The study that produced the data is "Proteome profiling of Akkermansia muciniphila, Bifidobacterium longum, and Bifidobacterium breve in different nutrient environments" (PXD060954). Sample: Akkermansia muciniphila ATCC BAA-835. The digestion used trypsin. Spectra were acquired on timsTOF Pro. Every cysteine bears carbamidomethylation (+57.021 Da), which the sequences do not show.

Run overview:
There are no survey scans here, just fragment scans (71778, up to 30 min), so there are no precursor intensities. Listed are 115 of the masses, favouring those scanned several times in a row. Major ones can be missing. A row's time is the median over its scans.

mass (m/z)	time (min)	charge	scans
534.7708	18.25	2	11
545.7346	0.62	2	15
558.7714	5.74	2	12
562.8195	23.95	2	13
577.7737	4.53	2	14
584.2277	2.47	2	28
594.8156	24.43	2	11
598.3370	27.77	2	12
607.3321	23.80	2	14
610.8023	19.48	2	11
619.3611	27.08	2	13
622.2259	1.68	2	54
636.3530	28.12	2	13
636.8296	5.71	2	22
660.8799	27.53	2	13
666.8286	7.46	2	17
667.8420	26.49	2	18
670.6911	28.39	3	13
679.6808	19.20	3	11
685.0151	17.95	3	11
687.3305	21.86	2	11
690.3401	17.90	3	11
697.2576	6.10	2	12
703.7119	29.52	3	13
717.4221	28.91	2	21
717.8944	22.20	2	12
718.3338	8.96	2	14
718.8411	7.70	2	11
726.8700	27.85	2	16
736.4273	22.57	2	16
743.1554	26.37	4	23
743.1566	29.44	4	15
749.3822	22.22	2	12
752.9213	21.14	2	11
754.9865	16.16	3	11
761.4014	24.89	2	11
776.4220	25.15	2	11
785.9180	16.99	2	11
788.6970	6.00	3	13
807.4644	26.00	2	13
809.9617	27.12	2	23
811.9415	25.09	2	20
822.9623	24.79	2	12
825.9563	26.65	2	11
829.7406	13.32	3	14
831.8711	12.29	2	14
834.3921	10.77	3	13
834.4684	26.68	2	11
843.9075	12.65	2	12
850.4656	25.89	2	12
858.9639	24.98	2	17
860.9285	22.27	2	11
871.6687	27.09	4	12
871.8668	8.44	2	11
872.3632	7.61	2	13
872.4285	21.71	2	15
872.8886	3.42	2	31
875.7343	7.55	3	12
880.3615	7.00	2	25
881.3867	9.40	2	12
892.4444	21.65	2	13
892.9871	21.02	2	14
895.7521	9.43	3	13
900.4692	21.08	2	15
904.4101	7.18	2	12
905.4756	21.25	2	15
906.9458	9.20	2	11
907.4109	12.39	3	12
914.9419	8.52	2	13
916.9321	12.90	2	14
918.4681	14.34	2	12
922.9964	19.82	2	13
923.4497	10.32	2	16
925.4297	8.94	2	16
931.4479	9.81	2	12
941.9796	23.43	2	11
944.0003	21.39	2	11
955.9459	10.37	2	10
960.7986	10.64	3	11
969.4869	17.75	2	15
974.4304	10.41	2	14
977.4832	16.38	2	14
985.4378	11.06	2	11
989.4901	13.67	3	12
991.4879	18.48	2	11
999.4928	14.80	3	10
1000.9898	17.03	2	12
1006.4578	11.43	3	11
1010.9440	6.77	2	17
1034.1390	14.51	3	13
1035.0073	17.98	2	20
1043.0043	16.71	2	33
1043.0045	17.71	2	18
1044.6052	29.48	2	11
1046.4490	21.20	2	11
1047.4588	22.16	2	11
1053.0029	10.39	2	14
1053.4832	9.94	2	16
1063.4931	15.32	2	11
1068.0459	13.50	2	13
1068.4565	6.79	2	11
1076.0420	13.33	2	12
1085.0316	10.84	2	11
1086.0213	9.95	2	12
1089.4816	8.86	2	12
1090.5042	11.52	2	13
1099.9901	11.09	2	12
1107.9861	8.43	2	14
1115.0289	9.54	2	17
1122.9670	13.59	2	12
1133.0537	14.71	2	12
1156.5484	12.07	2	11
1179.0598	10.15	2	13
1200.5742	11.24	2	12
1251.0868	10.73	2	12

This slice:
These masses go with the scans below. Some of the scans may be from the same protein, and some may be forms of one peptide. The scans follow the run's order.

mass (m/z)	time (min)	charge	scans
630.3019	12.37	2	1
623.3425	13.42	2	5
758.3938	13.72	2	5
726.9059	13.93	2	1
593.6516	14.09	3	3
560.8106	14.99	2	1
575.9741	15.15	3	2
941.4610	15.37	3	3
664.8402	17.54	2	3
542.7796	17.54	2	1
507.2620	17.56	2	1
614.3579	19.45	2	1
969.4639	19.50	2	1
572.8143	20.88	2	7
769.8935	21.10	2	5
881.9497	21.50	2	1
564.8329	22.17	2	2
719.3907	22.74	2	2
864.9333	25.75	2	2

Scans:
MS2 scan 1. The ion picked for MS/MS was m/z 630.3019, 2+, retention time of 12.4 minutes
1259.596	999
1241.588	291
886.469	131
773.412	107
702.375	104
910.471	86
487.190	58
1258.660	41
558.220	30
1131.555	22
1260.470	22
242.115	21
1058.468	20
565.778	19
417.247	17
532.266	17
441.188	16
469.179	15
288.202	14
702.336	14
Marked peaks: 288.202 (y2) | 417.247 (y3) | 532.266 (y4) | 702.375 (y6) | 773.412 (y7) | 910.471 (y8) | 565.778 (y10++) | 487.190 (b4) | 558.220 (b5) | 469.179 (b4-H2O) | 1259.596 (precursor)
Candidates, best first:
#1 EGYHAGLDELR	almost certain, 99%
Protein: DNA mismatch repair protein MutS (mutS, B2UMX9)

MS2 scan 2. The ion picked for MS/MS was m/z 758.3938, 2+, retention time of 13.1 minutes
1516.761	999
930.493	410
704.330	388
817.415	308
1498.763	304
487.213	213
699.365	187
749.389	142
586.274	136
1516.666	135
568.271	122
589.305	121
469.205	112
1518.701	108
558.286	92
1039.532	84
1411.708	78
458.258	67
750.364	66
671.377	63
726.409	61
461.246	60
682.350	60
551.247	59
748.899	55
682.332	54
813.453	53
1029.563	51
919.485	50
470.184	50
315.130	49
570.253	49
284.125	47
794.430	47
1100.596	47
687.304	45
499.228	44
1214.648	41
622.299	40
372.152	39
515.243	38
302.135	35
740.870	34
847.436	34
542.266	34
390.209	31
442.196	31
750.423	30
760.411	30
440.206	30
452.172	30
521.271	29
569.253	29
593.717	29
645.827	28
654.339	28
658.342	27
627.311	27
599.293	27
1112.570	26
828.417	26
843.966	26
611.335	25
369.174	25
Marked peaks: 390.209 (y3) | 461.246 (y4) | 589.305 (y5) | 704.330 (y6) | 817.415 (y7) | 930.493 (y8) | 1029.563 (y9) | 1100.596 (y10) | 1214.648 (y11) | 302.135 (b3) | 487.213 (b5) | 586.274 (b6) | 699.365 (b7) | 687.304 (y6-NH3) | 284.125 (b3-H2O) | 469.205 (b5-H2O) | 470.184 (b5-NH3) | 568.271 (b6-H2O) | 569.253 (b6-NH3) | 682.332 (b7-NH3) | 794.430 (b8-H2O) | 558.286 (a6) | 749.389 (precursor-H2O++) | 315.130 (internal ENA)
Candidates, best first:
#1 ATENAVLIDQASQR	almost certain, 99%
Protein: DNA mismatch repair protein MutS (mutS, B2UMX9)

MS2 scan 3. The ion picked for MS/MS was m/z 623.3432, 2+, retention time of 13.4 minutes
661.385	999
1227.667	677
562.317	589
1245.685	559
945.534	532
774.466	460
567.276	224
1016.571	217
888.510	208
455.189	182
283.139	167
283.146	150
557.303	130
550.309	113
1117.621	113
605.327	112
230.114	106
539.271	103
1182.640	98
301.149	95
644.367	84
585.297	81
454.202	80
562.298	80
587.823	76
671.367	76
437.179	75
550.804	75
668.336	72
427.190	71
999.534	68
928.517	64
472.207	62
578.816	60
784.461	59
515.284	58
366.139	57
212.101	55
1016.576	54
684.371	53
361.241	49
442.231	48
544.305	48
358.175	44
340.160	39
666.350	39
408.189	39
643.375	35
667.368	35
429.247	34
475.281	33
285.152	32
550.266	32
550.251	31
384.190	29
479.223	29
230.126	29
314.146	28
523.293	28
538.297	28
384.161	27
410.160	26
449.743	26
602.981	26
Marked peaks: 361.241 (y3) | 475.281 (y4) | 562.317 (y5) | 661.385 (y6) | 774.466 (y7) | 888.510 (y8) | 945.534 (y9) | 1016.571 (y10) | 1117.621 (y11) | 587.823 (y12++) | 230.114 (b3) | 301.149 (b4) | 358.175 (b5) | 472.207 (b6) | 585.297 (b7) | 684.371 (b8) | 544.305 (y5-H2O) | 643.375 (y6-H2O) | 644.367 (y6-NH3) | 928.517 (y9-NH3) | 999.534 (y10-NH3) | 550.309 (y11-H2O++) | 550.804 (y11-NH3++) | 578.816 (y12-H2O++) | 212.101 (b3-H2O) | 283.139 (b4-H2O) | 340.160 (b5-H2O) | 454.202 (b6-H2O) | 455.189 (b6-NH3) | 666.350 (b8-H2O) | 557.303 (a7) | 285.152 (internal GNI)
Candidates, best first:
#1 AGTAGNIVSNTIK	almost certain, 99%
Protein: Laccase domain-containing protein (Amuc_1498, B2UL47)

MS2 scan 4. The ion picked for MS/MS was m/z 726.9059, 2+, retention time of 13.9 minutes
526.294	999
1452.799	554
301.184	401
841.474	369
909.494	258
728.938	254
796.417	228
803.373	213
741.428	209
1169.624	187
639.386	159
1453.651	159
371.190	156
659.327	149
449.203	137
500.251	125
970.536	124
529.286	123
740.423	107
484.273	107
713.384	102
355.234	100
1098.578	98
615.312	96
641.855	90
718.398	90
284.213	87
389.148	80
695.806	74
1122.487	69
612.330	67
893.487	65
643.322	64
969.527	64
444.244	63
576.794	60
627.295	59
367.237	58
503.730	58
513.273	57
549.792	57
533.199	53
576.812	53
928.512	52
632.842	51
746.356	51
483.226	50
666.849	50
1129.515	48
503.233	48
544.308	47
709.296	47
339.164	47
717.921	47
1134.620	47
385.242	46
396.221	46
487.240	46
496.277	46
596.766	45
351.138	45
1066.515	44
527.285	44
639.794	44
Marked peaks: 301.184 (y3) | 526.294 (y5) | 639.386 (y6) | 740.423 (y7) | 841.474 (y8) | 969.527 (y9) | 1098.578 (y10) | 549.792 (y10++) | 1169.624 (y11) | 641.855 (y12++) | 355.234 (b4) | 484.273 (b5) | 612.330 (b6) | 713.384 (b7) | 576.794 (y11-NH3++) | 632.842 (y12-H2O++) | 796.417 (b8-H2O) | 909.494 (b9-H2O) | 1134.620 (b11-H2O) | 718.398 (precursor-NH3++) | 1452.799 (precursor) | 444.244 (internal QTTI)
Candidates, best first:
#1 VAIAEQTTIPQPGK	about even, 50%
#2 VAIAEQTTLPQPGK	about even, 50%
Mass alone cannot separate the I and L versions.
Protein: DNA mismatch repair protein MutS (mutS, B2UMX9)

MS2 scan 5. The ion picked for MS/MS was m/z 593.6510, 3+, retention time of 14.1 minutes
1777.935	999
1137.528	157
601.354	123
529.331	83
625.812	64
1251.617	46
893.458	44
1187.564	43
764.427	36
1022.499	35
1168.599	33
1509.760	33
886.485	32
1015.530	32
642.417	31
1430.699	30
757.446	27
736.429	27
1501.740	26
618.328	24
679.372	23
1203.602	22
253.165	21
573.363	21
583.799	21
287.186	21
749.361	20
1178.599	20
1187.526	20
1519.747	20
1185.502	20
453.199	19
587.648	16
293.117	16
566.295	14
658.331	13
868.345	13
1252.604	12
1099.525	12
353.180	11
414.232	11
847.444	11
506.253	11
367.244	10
Marked peaks: 529.331 (y5) | 642.417 (y6) | 757.446 (y7) | 886.485 (y8) | 1015.530 (y9) | 1178.599 (y10) | 658.331 (y11++) | 1509.760 (y13) | 367.244 (b3) | 601.354 (b5) | 764.427 (b6) | 893.458 (b7) | 1022.499 (b8) | 1137.528 (b9) | 625.812 (b10++) | 1519.747 (b13) | 253.165 (b2-NH3) | 1430.699 (b12-H2O) | 1501.740 (b13-H2O) | 573.363 (a5) | 736.429 (a6) | 587.648 (precursor-H2O+++)
Candidates, best first:
#1 IRPPHYEEDIPTAIK	almost certain, 99%
Protein: Laccase domain-containing protein (Amuc_1498, B2UL47)

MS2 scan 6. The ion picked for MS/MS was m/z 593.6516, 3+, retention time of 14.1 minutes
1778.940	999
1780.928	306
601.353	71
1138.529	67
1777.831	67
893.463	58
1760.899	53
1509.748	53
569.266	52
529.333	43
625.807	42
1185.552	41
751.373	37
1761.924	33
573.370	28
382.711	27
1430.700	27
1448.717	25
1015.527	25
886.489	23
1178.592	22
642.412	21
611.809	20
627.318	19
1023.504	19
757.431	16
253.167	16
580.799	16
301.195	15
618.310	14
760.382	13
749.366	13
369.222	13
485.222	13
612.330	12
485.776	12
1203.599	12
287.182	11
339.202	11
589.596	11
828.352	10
Same precursor as scan 5 and at about the same time. Shared peaks include that scan's b10++, y5, y6, y7, y8, y9, y10 and y13.
Marked peaks: 529.333 (y5) | 642.412 (y6) | 757.431 (y7) | 886.489 (y8) | 1015.527 (y9) | 1178.592 (y10) | 1509.748 (y13) | 601.353 (b5) | 382.711 (b6++) | 893.463 (b7) | 569.266 (b9++) | 625.807 (b10++) | 1448.717 (b12) | 760.382 (b13++) | 580.799 (y10-H2O++) | 253.167 (b2-NH3) | 1430.700 (b12-H2O) | 751.373 (b13-H2O++) | 1778.940 (precursor)
Candidates, best first:
#1 IRPPHYEEDIPTAIK	almost certain, 99%
Protein: Laccase domain-containing protein (Amuc_1498, B2UL47)

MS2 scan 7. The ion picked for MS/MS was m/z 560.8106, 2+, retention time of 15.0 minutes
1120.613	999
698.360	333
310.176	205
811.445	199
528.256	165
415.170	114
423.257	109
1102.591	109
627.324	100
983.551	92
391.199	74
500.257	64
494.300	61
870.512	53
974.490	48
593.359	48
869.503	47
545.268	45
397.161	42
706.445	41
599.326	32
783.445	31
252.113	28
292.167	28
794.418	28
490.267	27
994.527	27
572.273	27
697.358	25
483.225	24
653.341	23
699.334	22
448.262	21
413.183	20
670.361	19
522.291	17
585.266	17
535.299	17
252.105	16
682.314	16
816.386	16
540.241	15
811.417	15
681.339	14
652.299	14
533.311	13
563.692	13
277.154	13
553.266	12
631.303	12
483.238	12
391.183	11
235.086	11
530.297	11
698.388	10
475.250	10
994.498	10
Marked peaks: 310.176 (y2) | 423.257 (y3) | 494.300 (y4) | 593.359 (y5) | 706.445 (y6) | 869.503 (y7) | 983.551 (y8) | 252.113 (b2) | 415.170 (b3) | 528.256 (b4) | 627.324 (b5) | 698.360 (b6) | 811.445 (b7) | 974.490 (b8) | 292.167 (y2-H2O) | 235.086 (b2-NH3) | 397.161 (b3-H2O) | 681.339 (b6-NH3) | 794.418 (b7-NH3) | 500.257 (a4) | 599.326 (a5) | 670.361 (a6) | 783.445 (a7) | 1120.613 (precursor) | 277.154 (internal YI) | 391.199 (internal NYI) | 490.267 (internal NYIV)
Candidates, best first:
#1 HNYIVALYK	almost certain, 99%
Protein: DNA mismatch repair protein MutS (mutS, B2UMX9)

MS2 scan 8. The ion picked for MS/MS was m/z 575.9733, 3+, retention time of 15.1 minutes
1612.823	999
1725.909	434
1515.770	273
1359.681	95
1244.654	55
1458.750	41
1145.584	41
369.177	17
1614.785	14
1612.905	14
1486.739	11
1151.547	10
Marked peaks: 1145.584 (y10) | 1244.654 (y11) | 1359.681 (y12) | 1458.750 (y13) | 1515.770 (y14) | 1612.823 (y15) | 1725.909 (precursor) | 369.177 (internal PGVD)
Candidates, best first:
#1 IPGVDVAGDRETVLER	highly likely, 90%
Protein: Laccase domain-containing protein (Amuc_1498, B2UL47)

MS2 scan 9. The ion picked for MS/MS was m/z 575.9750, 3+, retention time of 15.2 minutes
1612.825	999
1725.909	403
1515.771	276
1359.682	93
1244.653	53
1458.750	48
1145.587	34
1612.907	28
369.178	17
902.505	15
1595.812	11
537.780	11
The same precursor as scan 8 and at about the same time. Shared peaks include scan 8's y10, y11, y12, y13, y14 and y15.
Marked peaks: 902.505 (y7) | 537.780 (y9++) | 1145.587 (y10) | 1244.653 (y11) | 1359.682 (y12) | 1458.750 (y13) | 1515.771 (y14) | 1612.825 (y15) | 1725.909 (precursor) | 369.178 (internal PGVD)
Candidates, best first:
#1 IPGVDVAGDRETVLER	almost certain, 99%
Protein: Laccase domain-containing protein (Amuc_1498, B2UL47)

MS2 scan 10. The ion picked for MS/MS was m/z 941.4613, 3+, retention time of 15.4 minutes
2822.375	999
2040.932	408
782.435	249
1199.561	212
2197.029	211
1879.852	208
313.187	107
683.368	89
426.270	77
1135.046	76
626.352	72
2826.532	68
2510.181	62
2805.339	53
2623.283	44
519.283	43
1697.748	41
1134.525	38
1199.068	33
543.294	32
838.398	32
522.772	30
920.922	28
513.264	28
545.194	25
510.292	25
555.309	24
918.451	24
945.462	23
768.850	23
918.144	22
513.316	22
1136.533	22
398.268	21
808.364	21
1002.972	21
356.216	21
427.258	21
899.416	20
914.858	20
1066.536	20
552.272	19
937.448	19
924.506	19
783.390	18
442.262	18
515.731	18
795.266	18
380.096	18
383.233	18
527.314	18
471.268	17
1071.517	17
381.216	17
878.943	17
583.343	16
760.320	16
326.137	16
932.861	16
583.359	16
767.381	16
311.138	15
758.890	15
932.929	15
Marked peaks: 519.283 (y4) | 2040.932 (y18) | 2197.029 (y20) | 1134.525 (y21++) | 1199.068 (y22++) | 2510.181 (y23) | 2623.283 (y24) | 313.187 (b3) | 426.270 (b4) | 555.309 (b5) | 626.352 (b6) | 683.368 (b7) | 782.435 (b8) | 899.416 (y16-NH3++) | 527.314 (a5) | 2822.375 (precursor) | 356.216 (internal LIE)
Candidates, best first:
#1 AQLIEAGVPEEQIHDSGLDTAEDTKR	highly likely, 90%
Protein: Laccase domain-containing protein (Amuc_1498, B2UL47)

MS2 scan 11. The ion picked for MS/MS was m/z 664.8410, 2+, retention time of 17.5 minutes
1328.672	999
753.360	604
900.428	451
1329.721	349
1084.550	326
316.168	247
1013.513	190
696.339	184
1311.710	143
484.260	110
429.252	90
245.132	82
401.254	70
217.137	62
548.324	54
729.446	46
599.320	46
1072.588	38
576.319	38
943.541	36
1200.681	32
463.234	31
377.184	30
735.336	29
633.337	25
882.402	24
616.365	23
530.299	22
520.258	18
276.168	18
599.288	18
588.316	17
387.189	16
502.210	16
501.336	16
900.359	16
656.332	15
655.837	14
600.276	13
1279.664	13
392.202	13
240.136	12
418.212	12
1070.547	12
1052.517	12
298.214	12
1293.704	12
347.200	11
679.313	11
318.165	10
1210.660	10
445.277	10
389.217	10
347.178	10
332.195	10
Marked peaks: 276.168 (y2) | 347.200 (y3) | 484.260 (y4) | 599.288 (y5) | 696.339 (y6) | 753.360 (y7) | 377.184 (y7++) | 900.428 (y8) | 1013.513 (y9) | 1084.550 (y10) | 599.320 (y11++) | 245.132 (b2) | 316.168 (b3) | 429.252 (b4) | 576.319 (b5) | 633.337 (b6) | 679.313 (y6-NH3) | 217.137 (a2) | 401.254 (a4) | 548.324 (a5) | 655.837 (precursor-H2O++) | 656.332 (precursor-NH3++) | 1328.672 (precursor) | 332.195 (internal ALF) | 389.217 (internal ALFG) | 445.277 (internal LALF)
Candidates, best first:
#1 MLALFGPDHATR	almost certain, 99%
Protein: Laccase domain-containing protein (Amuc_1498, B2UL47)
Probable second peptide in the scan: EKEDVLDQIIK, 2+, precursor 665.37. Ions: 387.189 (b3) | 501.336 (y4) | 502.210 (b4) | 616.365 (y5) | 729.446 (y6) | 943.541 (y8) | 1072.588 (y9) | 1200.681 (y10)

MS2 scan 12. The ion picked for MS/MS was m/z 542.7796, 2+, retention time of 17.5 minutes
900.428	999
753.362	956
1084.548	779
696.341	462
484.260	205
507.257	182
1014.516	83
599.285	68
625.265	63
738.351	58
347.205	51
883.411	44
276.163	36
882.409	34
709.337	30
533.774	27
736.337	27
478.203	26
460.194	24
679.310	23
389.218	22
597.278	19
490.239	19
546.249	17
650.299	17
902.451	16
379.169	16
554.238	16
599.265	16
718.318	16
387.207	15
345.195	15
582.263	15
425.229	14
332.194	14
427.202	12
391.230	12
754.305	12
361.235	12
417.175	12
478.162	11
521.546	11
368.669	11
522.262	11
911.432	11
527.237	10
Compared with scan 11, the neutral mass is about 244.12 Da lighter. The peaks in common include scan 11's y2, y3, y4, y5, y6, y7 and y8. Moved by the same mass: scan 11's b5 to 332.194 (b3 here), b6 to 389.218 (b4 here).
Marked peaks: 276.163 (y2) | 347.205 (y3) | 484.260 (y4) | 599.285 (y5) | 696.341 (y6) | 753.362 (y7) | 900.428 (y8) | 507.257 (y9++) | 332.194 (b3) | 389.218 (b4) | 738.351 (b7) | 582.263 (y5-NH3) | 679.310 (y6-NH3) | 736.337 (y7-NH3) | 368.669 (y7-NH3++) | 882.409 (y8-H2O) | 883.411 (y8-NH3) | 533.774 (precursor-H2O++) | 1084.548 (precursor) | 417.175 (internal FGPD)
Candidates, best first:
#1 ALFGPDHATR	almost certain, 99%
Protein: Laccase domain-containing protein (Amuc_1498, B2UL47)

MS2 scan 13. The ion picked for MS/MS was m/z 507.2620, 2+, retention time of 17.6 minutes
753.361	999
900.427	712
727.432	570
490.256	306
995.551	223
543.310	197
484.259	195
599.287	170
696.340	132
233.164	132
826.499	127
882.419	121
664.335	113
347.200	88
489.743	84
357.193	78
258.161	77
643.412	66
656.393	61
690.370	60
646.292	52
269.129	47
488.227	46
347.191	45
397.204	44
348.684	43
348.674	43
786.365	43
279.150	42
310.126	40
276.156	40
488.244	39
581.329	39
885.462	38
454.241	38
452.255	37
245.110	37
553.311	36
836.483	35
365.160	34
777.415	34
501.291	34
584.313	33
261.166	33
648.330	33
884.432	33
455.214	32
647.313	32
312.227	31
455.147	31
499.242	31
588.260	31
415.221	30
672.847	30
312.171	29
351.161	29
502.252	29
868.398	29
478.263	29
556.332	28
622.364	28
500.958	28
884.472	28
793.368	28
Compared with scan 12, this peptide measures about 71.04 Da lighter. The peaks in common include that scan's y3, y4, y5, y6, y7 and y8.
Marked peaks: 347.200 (y3) | 484.259 (y4) | 599.287 (y5) | 696.340 (y6) | 348.674 (y6++) | 753.361 (y7) | 900.427 (y8) | 882.419 (y8-H2O) | 233.164 (a2)
Candidates, best first:
#1 LFGPDHATR	almost certain, 99%
Protein: Laccase domain-containing protein (Amuc_1498, B2UL47)

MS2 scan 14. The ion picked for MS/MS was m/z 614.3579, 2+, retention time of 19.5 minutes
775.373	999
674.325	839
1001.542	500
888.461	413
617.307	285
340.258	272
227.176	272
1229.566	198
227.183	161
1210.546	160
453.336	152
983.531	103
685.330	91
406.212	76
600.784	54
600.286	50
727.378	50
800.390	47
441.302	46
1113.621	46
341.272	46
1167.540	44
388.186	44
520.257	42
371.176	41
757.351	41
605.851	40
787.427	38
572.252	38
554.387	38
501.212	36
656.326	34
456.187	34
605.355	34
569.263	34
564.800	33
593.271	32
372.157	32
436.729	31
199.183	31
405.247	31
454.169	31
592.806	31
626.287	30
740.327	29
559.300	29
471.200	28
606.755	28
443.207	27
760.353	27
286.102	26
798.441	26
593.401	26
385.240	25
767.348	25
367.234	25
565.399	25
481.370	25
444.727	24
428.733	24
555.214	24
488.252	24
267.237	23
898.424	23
Marked peaks: 406.212 (y4) | 520.257 (y5) | 617.307 (y6) | 674.325 (y7) | 775.373 (y8) | 388.186 (y8++) | 888.461 (y9) | 444.727 (y9++) | 1001.542 (y10) | 227.176 (b2) | 340.258 (b3) | 453.336 (b4) | 554.387 (b5) | 600.286 (y6-NH3) | 757.351 (y8-H2O) | 983.531 (y10-H2O) | 593.401 (b6-H2O) | 199.183 (a2) | 605.355 (precursor-H2O++) | 605.851 (precursor-NH3++) | 385.240 (internal LLTG) | 441.302 (internal ILLT) | 471.200 (internal PNMAG)
Candidates, best first:
#1 LILLTGPNMAGK	almost certain, 99%
Protein: DNA mismatch repair protein MutS (mutS, B2UMX9)

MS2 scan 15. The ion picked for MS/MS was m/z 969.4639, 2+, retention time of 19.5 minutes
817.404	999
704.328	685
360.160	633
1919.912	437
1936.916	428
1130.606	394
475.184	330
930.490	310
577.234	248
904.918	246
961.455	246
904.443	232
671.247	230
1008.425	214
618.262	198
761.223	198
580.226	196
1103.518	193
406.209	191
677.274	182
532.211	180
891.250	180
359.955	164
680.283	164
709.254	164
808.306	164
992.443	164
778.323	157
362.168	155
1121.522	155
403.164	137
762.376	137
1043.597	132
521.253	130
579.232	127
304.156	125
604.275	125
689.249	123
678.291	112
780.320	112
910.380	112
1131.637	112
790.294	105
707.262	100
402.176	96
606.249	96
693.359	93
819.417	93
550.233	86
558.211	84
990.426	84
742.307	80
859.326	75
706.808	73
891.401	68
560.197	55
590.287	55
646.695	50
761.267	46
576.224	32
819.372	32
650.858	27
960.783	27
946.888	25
Marked peaks: 304.156 (y2) | 590.287 (y5) | 704.328 (y6) | 817.404 (y7) | 930.490 (y8) | 1043.597 (y9) | 1130.606 (y10) | 360.160 (b3) | 707.262 (b6) | 808.306 (b7) | 1008.425 (b9) | 1121.522 (b10) | 689.249 (b6-H2O) | 790.294 (b7-H2O) | 990.426 (b9-H2O) | 1103.518 (b10-H2O) | 780.320 (a7)
Candidates, best first:
#1 MVEMSETSLILNNATER	almost certain, 99%
Protein: DNA mismatch repair protein MutS (mutS, B2UMX9)

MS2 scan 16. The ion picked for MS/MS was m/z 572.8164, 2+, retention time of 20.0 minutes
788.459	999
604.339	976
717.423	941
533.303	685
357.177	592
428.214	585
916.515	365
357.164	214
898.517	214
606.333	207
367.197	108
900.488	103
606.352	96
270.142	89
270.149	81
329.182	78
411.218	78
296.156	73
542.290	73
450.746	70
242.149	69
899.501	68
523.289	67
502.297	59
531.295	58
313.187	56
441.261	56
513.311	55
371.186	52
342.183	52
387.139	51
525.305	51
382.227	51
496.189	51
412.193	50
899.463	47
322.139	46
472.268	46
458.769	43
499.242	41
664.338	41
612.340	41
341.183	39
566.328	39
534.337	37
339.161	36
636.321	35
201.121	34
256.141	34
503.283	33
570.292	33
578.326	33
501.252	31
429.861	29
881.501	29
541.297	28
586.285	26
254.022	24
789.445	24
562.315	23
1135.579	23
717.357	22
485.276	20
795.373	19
Marked peaks: 533.303 (y5) | 604.339 (y6) | 717.423 (y7) | 788.459 (y8) | 916.515 (y9) | 458.769 (y9++) | 357.177 (b3) | 428.214 (b4) | 541.297 (b5) | 612.340 (b6) | 898.517 (y9-H2O) | 339.161 (b3-H2O) | 523.289 (b5-H2O) | 201.121 (a2) | 329.182 (a3) | 242.149 (internal LQ) | 313.187 (internal LQA)
Candidates, best first:
#1 DLQALASSLAR	almost certain, 99%
Protein: DNA mismatch repair protein MutS (mutS, B2UMX9)

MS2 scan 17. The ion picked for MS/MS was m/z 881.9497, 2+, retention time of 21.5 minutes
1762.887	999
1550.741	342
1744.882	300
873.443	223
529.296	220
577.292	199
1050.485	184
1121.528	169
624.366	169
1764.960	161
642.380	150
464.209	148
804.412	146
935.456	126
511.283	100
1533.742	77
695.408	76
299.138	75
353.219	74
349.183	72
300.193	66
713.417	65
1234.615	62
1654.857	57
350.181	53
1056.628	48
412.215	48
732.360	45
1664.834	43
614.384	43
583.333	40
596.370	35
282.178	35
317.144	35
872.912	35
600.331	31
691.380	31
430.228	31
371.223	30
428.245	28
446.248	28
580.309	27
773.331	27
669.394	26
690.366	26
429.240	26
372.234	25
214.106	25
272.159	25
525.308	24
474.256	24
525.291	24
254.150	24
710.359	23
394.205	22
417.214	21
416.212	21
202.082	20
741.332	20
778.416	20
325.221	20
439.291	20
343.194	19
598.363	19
Marked peaks: 349.183 (y3) | 464.209 (y4) | 577.292 (y5) | 690.366 (y6) | 804.412 (y7) | 935.456 (y8) | 1050.485 (y9) | 1121.528 (y10) | 1234.615 (y11) | 732.360 (y14++) | 1550.741 (y15) | 300.193 (b3) | 371.223 (b4) | 428.245 (b5) | 529.296 (b6) | 642.380 (b7) | 713.417 (b8) | 282.178 (b3-H2O) | 353.219 (b4-H2O) | 511.283 (b6-H2O) | 624.366 (b7-H2O) | 695.408 (b8-H2O) | 614.384 (a7) | 873.443 (precursor-NH3++) | 1762.887 (precursor) | 254.150 (internal ISA-H2O) | 272.159 (internal ISA) | 317.144 (internal SAGT) | 343.194 (internal AGTL)
Candidates, best first:
#1 VISAGTLADMNLLDSSR	almost certain, 99%
Protein: DNA mismatch repair protein MutS (mutS, B2UMX9)

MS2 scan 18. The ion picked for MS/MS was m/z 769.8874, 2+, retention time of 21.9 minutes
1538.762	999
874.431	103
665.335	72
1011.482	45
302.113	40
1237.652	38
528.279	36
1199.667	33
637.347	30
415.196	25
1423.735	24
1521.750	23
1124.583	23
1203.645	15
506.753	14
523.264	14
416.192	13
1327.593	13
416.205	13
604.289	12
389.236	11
Marked peaks: 389.236 (y3) | 874.431 (y7) | 1011.482 (y8) | 1124.583 (y9) | 1237.652 (y10) | 1423.735 (y11) | 302.113 (b2) | 415.196 (b3) | 528.279 (b4) | 665.335 (b5) | 637.347 (a5) | 1538.762 (precursor)
Candidates, best first:
#1 DWLLHPLCDLEK	almost certain, 99%
Protein: DNA mismatch repair protein MutS (mutS, B2UMX9)

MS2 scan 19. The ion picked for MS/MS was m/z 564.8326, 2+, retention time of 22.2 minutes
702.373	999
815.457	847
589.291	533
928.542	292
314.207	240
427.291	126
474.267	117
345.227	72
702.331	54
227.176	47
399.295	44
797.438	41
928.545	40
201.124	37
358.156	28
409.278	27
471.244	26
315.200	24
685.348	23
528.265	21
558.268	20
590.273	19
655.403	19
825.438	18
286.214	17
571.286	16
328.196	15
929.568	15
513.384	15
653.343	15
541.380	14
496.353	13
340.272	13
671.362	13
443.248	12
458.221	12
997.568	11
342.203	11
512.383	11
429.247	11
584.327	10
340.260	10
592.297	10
Marked peaks: 345.227 (y3) | 474.267 (y4) | 589.291 (y5) | 702.373 (y6) | 815.457 (y7) | 928.545 (y8) | 201.124 (b2) | 314.207 (b3) | 427.291 (b4) | 655.403 (b6) | 328.196 (y3-NH3) | 571.286 (y5-H2O) | 685.348 (y6-NH3) | 797.438 (y7-H2O) | 409.278 (b4-H2O) | 286.214 (a3) | 399.295 (a4) | 227.176 (internal LI) | 340.260 (internal LII) | 342.203 (internal ILD) | 471.244 (internal ILDE)
Candidates, best first:
#1 SLIILDEIGR	almost certain, 99%
Protein: DNA mismatch repair protein MutS (mutS, B2UMX9)

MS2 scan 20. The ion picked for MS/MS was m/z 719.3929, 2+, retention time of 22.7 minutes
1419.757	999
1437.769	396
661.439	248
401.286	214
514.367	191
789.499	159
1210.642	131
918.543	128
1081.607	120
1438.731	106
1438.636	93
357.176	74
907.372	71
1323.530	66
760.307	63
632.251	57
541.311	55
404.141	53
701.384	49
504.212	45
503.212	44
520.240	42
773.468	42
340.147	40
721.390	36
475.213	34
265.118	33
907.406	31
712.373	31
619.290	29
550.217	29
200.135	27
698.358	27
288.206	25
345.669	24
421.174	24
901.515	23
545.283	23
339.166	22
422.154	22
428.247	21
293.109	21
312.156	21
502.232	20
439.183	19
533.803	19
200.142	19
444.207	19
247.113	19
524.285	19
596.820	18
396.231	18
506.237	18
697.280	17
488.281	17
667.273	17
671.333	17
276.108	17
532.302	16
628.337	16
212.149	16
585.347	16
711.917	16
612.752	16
Marked peaks: 288.206 (y2) | 401.286 (y3) | 514.367 (y4) | 661.439 (y5) | 789.499 (y6) | 918.543 (y7) | 1081.607 (y8) | 541.311 (y8++) | 1210.642 (y9) | 357.176 (b3) | 520.240 (b4) | 901.515 (y7-NH3) | 532.302 (y8-H2O++) | 596.820 (y9-H2O++) | 339.166 (b3-H2O) | 340.147 (b3-NH3) | 502.232 (b4-H2O) | 503.212 (b4-NH3) | 632.251 (b5-NH3) | 760.307 (b6-NH3) | 907.372 (b7-NH3) | 200.142 (a2) | 1437.769 (precursor) | 421.174 (internal YEQ) | 422.154 (internal EYE) | 550.217 (internal EYEQ)
Candidates, best first:
#1 QVEYEQFLLLR	highly likely, 90%
Protein: DNA mismatch repair protein MutS (mutS, B2UMX9)

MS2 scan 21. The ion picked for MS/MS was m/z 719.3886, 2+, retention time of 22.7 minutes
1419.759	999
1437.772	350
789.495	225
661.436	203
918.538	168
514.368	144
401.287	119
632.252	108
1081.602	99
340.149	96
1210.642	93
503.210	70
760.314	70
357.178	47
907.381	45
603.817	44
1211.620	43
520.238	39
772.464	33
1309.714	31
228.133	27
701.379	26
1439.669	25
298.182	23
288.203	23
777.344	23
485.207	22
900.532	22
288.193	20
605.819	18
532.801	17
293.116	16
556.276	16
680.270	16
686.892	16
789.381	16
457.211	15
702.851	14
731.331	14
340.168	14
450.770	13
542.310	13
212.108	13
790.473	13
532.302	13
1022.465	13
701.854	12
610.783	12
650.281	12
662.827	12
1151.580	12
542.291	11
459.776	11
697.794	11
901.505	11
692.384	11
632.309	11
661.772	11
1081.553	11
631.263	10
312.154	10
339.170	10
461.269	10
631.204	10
Same precursor as scan 20 and at about the same time. Shared peaks include that scan's y2, y3, y4, y5, y6, y7, y8 and y9.
Marked peaks: 288.203 (y2) | 401.287 (y3) | 514.368 (y4) | 661.436 (y5) | 789.495 (y6) | 918.538 (y7) | 459.776 (y7++) | 1081.602 (y8) | 1210.642 (y9) | 605.819 (y9++) | 1309.714 (y10) | 228.133 (b2) | 357.178 (b3) | 520.238 (b4) | 777.344 (b6) | 772.464 (y6-NH3) | 900.532 (y7-H2O) | 901.505 (y7-NH3) | 450.770 (y7-H2O++) | 532.302 (y8-H2O++) | 339.170 (b3-H2O) | 340.149 (b3-NH3) | 503.210 (b4-NH3) | 631.263 (b5-H2O) | 632.252 (b5-NH3) | 760.314 (b6-NH3) | 907.381 (b7-NH3) | 1437.772 (precursor) | 532.801 (y8-H2O++ isotope)
Candidates, best first:
#1 QVEYEQFLLLR	almost certain, 99%
Protein: DNA mismatch repair protein MutS (mutS, B2UMX9)

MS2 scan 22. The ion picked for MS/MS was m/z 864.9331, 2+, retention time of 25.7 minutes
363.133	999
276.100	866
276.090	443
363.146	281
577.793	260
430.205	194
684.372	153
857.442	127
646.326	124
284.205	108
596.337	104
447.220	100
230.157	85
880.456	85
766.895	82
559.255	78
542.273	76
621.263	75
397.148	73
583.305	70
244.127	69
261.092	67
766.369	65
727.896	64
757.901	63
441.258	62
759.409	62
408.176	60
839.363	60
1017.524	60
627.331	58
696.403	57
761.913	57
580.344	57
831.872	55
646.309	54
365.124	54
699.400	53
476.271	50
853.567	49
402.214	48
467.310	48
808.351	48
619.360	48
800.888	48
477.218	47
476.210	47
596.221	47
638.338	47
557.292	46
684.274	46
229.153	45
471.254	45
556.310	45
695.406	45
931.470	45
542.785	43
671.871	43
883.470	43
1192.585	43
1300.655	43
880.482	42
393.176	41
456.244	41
Marked peaks: 276.100 (y2) | 363.133 (y3) | 476.210 (y4) | 646.326 (y6) | 759.409 (y7) | 430.205 (b4) | 559.255 (b5) | 839.363 (b8-H2O) | 402.214 (a4) | 596.337 (internal PSNLIA)
Candidates, best first:
#1 CLGVEPSNLIAVISPC	highly likely, 90%
Protein: Laccase domain-containing protein (Amuc_1498, B2UL47)

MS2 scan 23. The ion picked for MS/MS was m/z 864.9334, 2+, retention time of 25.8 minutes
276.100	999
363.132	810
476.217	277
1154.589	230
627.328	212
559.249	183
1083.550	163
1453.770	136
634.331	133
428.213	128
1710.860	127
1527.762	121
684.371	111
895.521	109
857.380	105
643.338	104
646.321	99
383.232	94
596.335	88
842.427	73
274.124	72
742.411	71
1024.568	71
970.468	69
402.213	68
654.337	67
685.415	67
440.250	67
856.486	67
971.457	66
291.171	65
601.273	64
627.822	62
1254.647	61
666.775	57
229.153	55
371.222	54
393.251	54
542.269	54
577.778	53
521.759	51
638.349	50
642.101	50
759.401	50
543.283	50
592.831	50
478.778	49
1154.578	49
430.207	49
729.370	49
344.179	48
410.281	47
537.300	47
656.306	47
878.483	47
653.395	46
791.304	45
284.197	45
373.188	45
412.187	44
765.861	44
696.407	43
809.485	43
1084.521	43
The same precursor as scan 22 and at about the same time. Recurring here: that scan's b4, b5, y2, y3, y4, y6 and y7.
Marked peaks: 276.100 (y2) | 363.132 (y3) | 476.217 (y4) | 646.321 (y6) | 759.401 (y7) | 274.124 (b2) | 430.207 (b4) | 559.249 (b5) | 656.306 (b6) | 857.380 (b8) | 970.468 (b9) | 1083.550 (b10) | 1154.589 (b11) | 1453.770 (b14) | 402.213 (a4) | 284.197 (internal IAV) | 596.335 (internal PSNLIA)
Candidates, best first:
#1 CLGVEPSNLIAVISPC	almost certain, 99%
Protein: Laccase domain-containing protein (Amuc_1498, B2UL47)

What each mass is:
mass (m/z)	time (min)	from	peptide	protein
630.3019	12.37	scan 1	EGYHAGLDELR	mutS
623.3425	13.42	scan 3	AGTAGNIVSNTIK	Laccase domain-containing protein (B2UL47)
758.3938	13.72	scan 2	ATENAVLIDQASQR	mutS
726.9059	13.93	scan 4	VAIAEQTTIPQPGK (I or L uncertain)	mutS
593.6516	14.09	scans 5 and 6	IRPPHYEEDIPTAIK	Laccase domain-containing protein (B2UL47)
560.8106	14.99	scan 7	HNYIVALYK	mutS
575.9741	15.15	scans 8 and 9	IPGVDVAGDRETVLER	Laccase domain-containing protein (B2UL47)
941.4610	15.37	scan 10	AQLIEAGVPEEQIHDSGLDTAEDTKR	Laccase domain-containing protein (B2UL47)
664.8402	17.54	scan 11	MLALFGPDHATR	Laccase domain-containing protein (B2UL47)
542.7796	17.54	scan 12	ALFGPDHATR	Laccase domain-containing protein (B2UL47)
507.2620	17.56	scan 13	LFGPDHATR	Laccase domain-containing protein (B2UL47)
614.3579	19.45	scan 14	LILLTGPNMAGK	mutS
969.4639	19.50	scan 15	MVEMSETSLILNNATER	mutS
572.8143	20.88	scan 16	DLQALASSLAR	mutS
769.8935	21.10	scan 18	DWLLHPLCDLEK	mutS
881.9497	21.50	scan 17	VISAGTLADMNLLDSSR	mutS
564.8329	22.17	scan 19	SLIILDEIGR	mutS
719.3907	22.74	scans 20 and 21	QVEYEQFLLLR	mutS
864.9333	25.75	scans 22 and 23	CLGVEPSNLIAVISPC	Laccase domain-containing protein (B2UL47)

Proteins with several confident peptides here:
- Scans 1, 2, 4, 7, 14, 15, 16, 17, 18, 19, 20 and 21: 11 peptides of DNA mismatch repair protein MutS (mutS, B2UMX9). These scans cover residues 74-87, 96-121, 243-256, 289-300, 347-357, 412-422, 507-517, 596-607 and 658-684 of its 823 residues.
- Scans 3, 5, 6, 8, 9, 10, 11, 12, 13, 22 and 23: 8 peptides of Laccase domain-containing protein (Amuc_1498, B2UL47). These scans cover residues 24-39, 125-137, 142-198 and 212-223 of its 229 residues.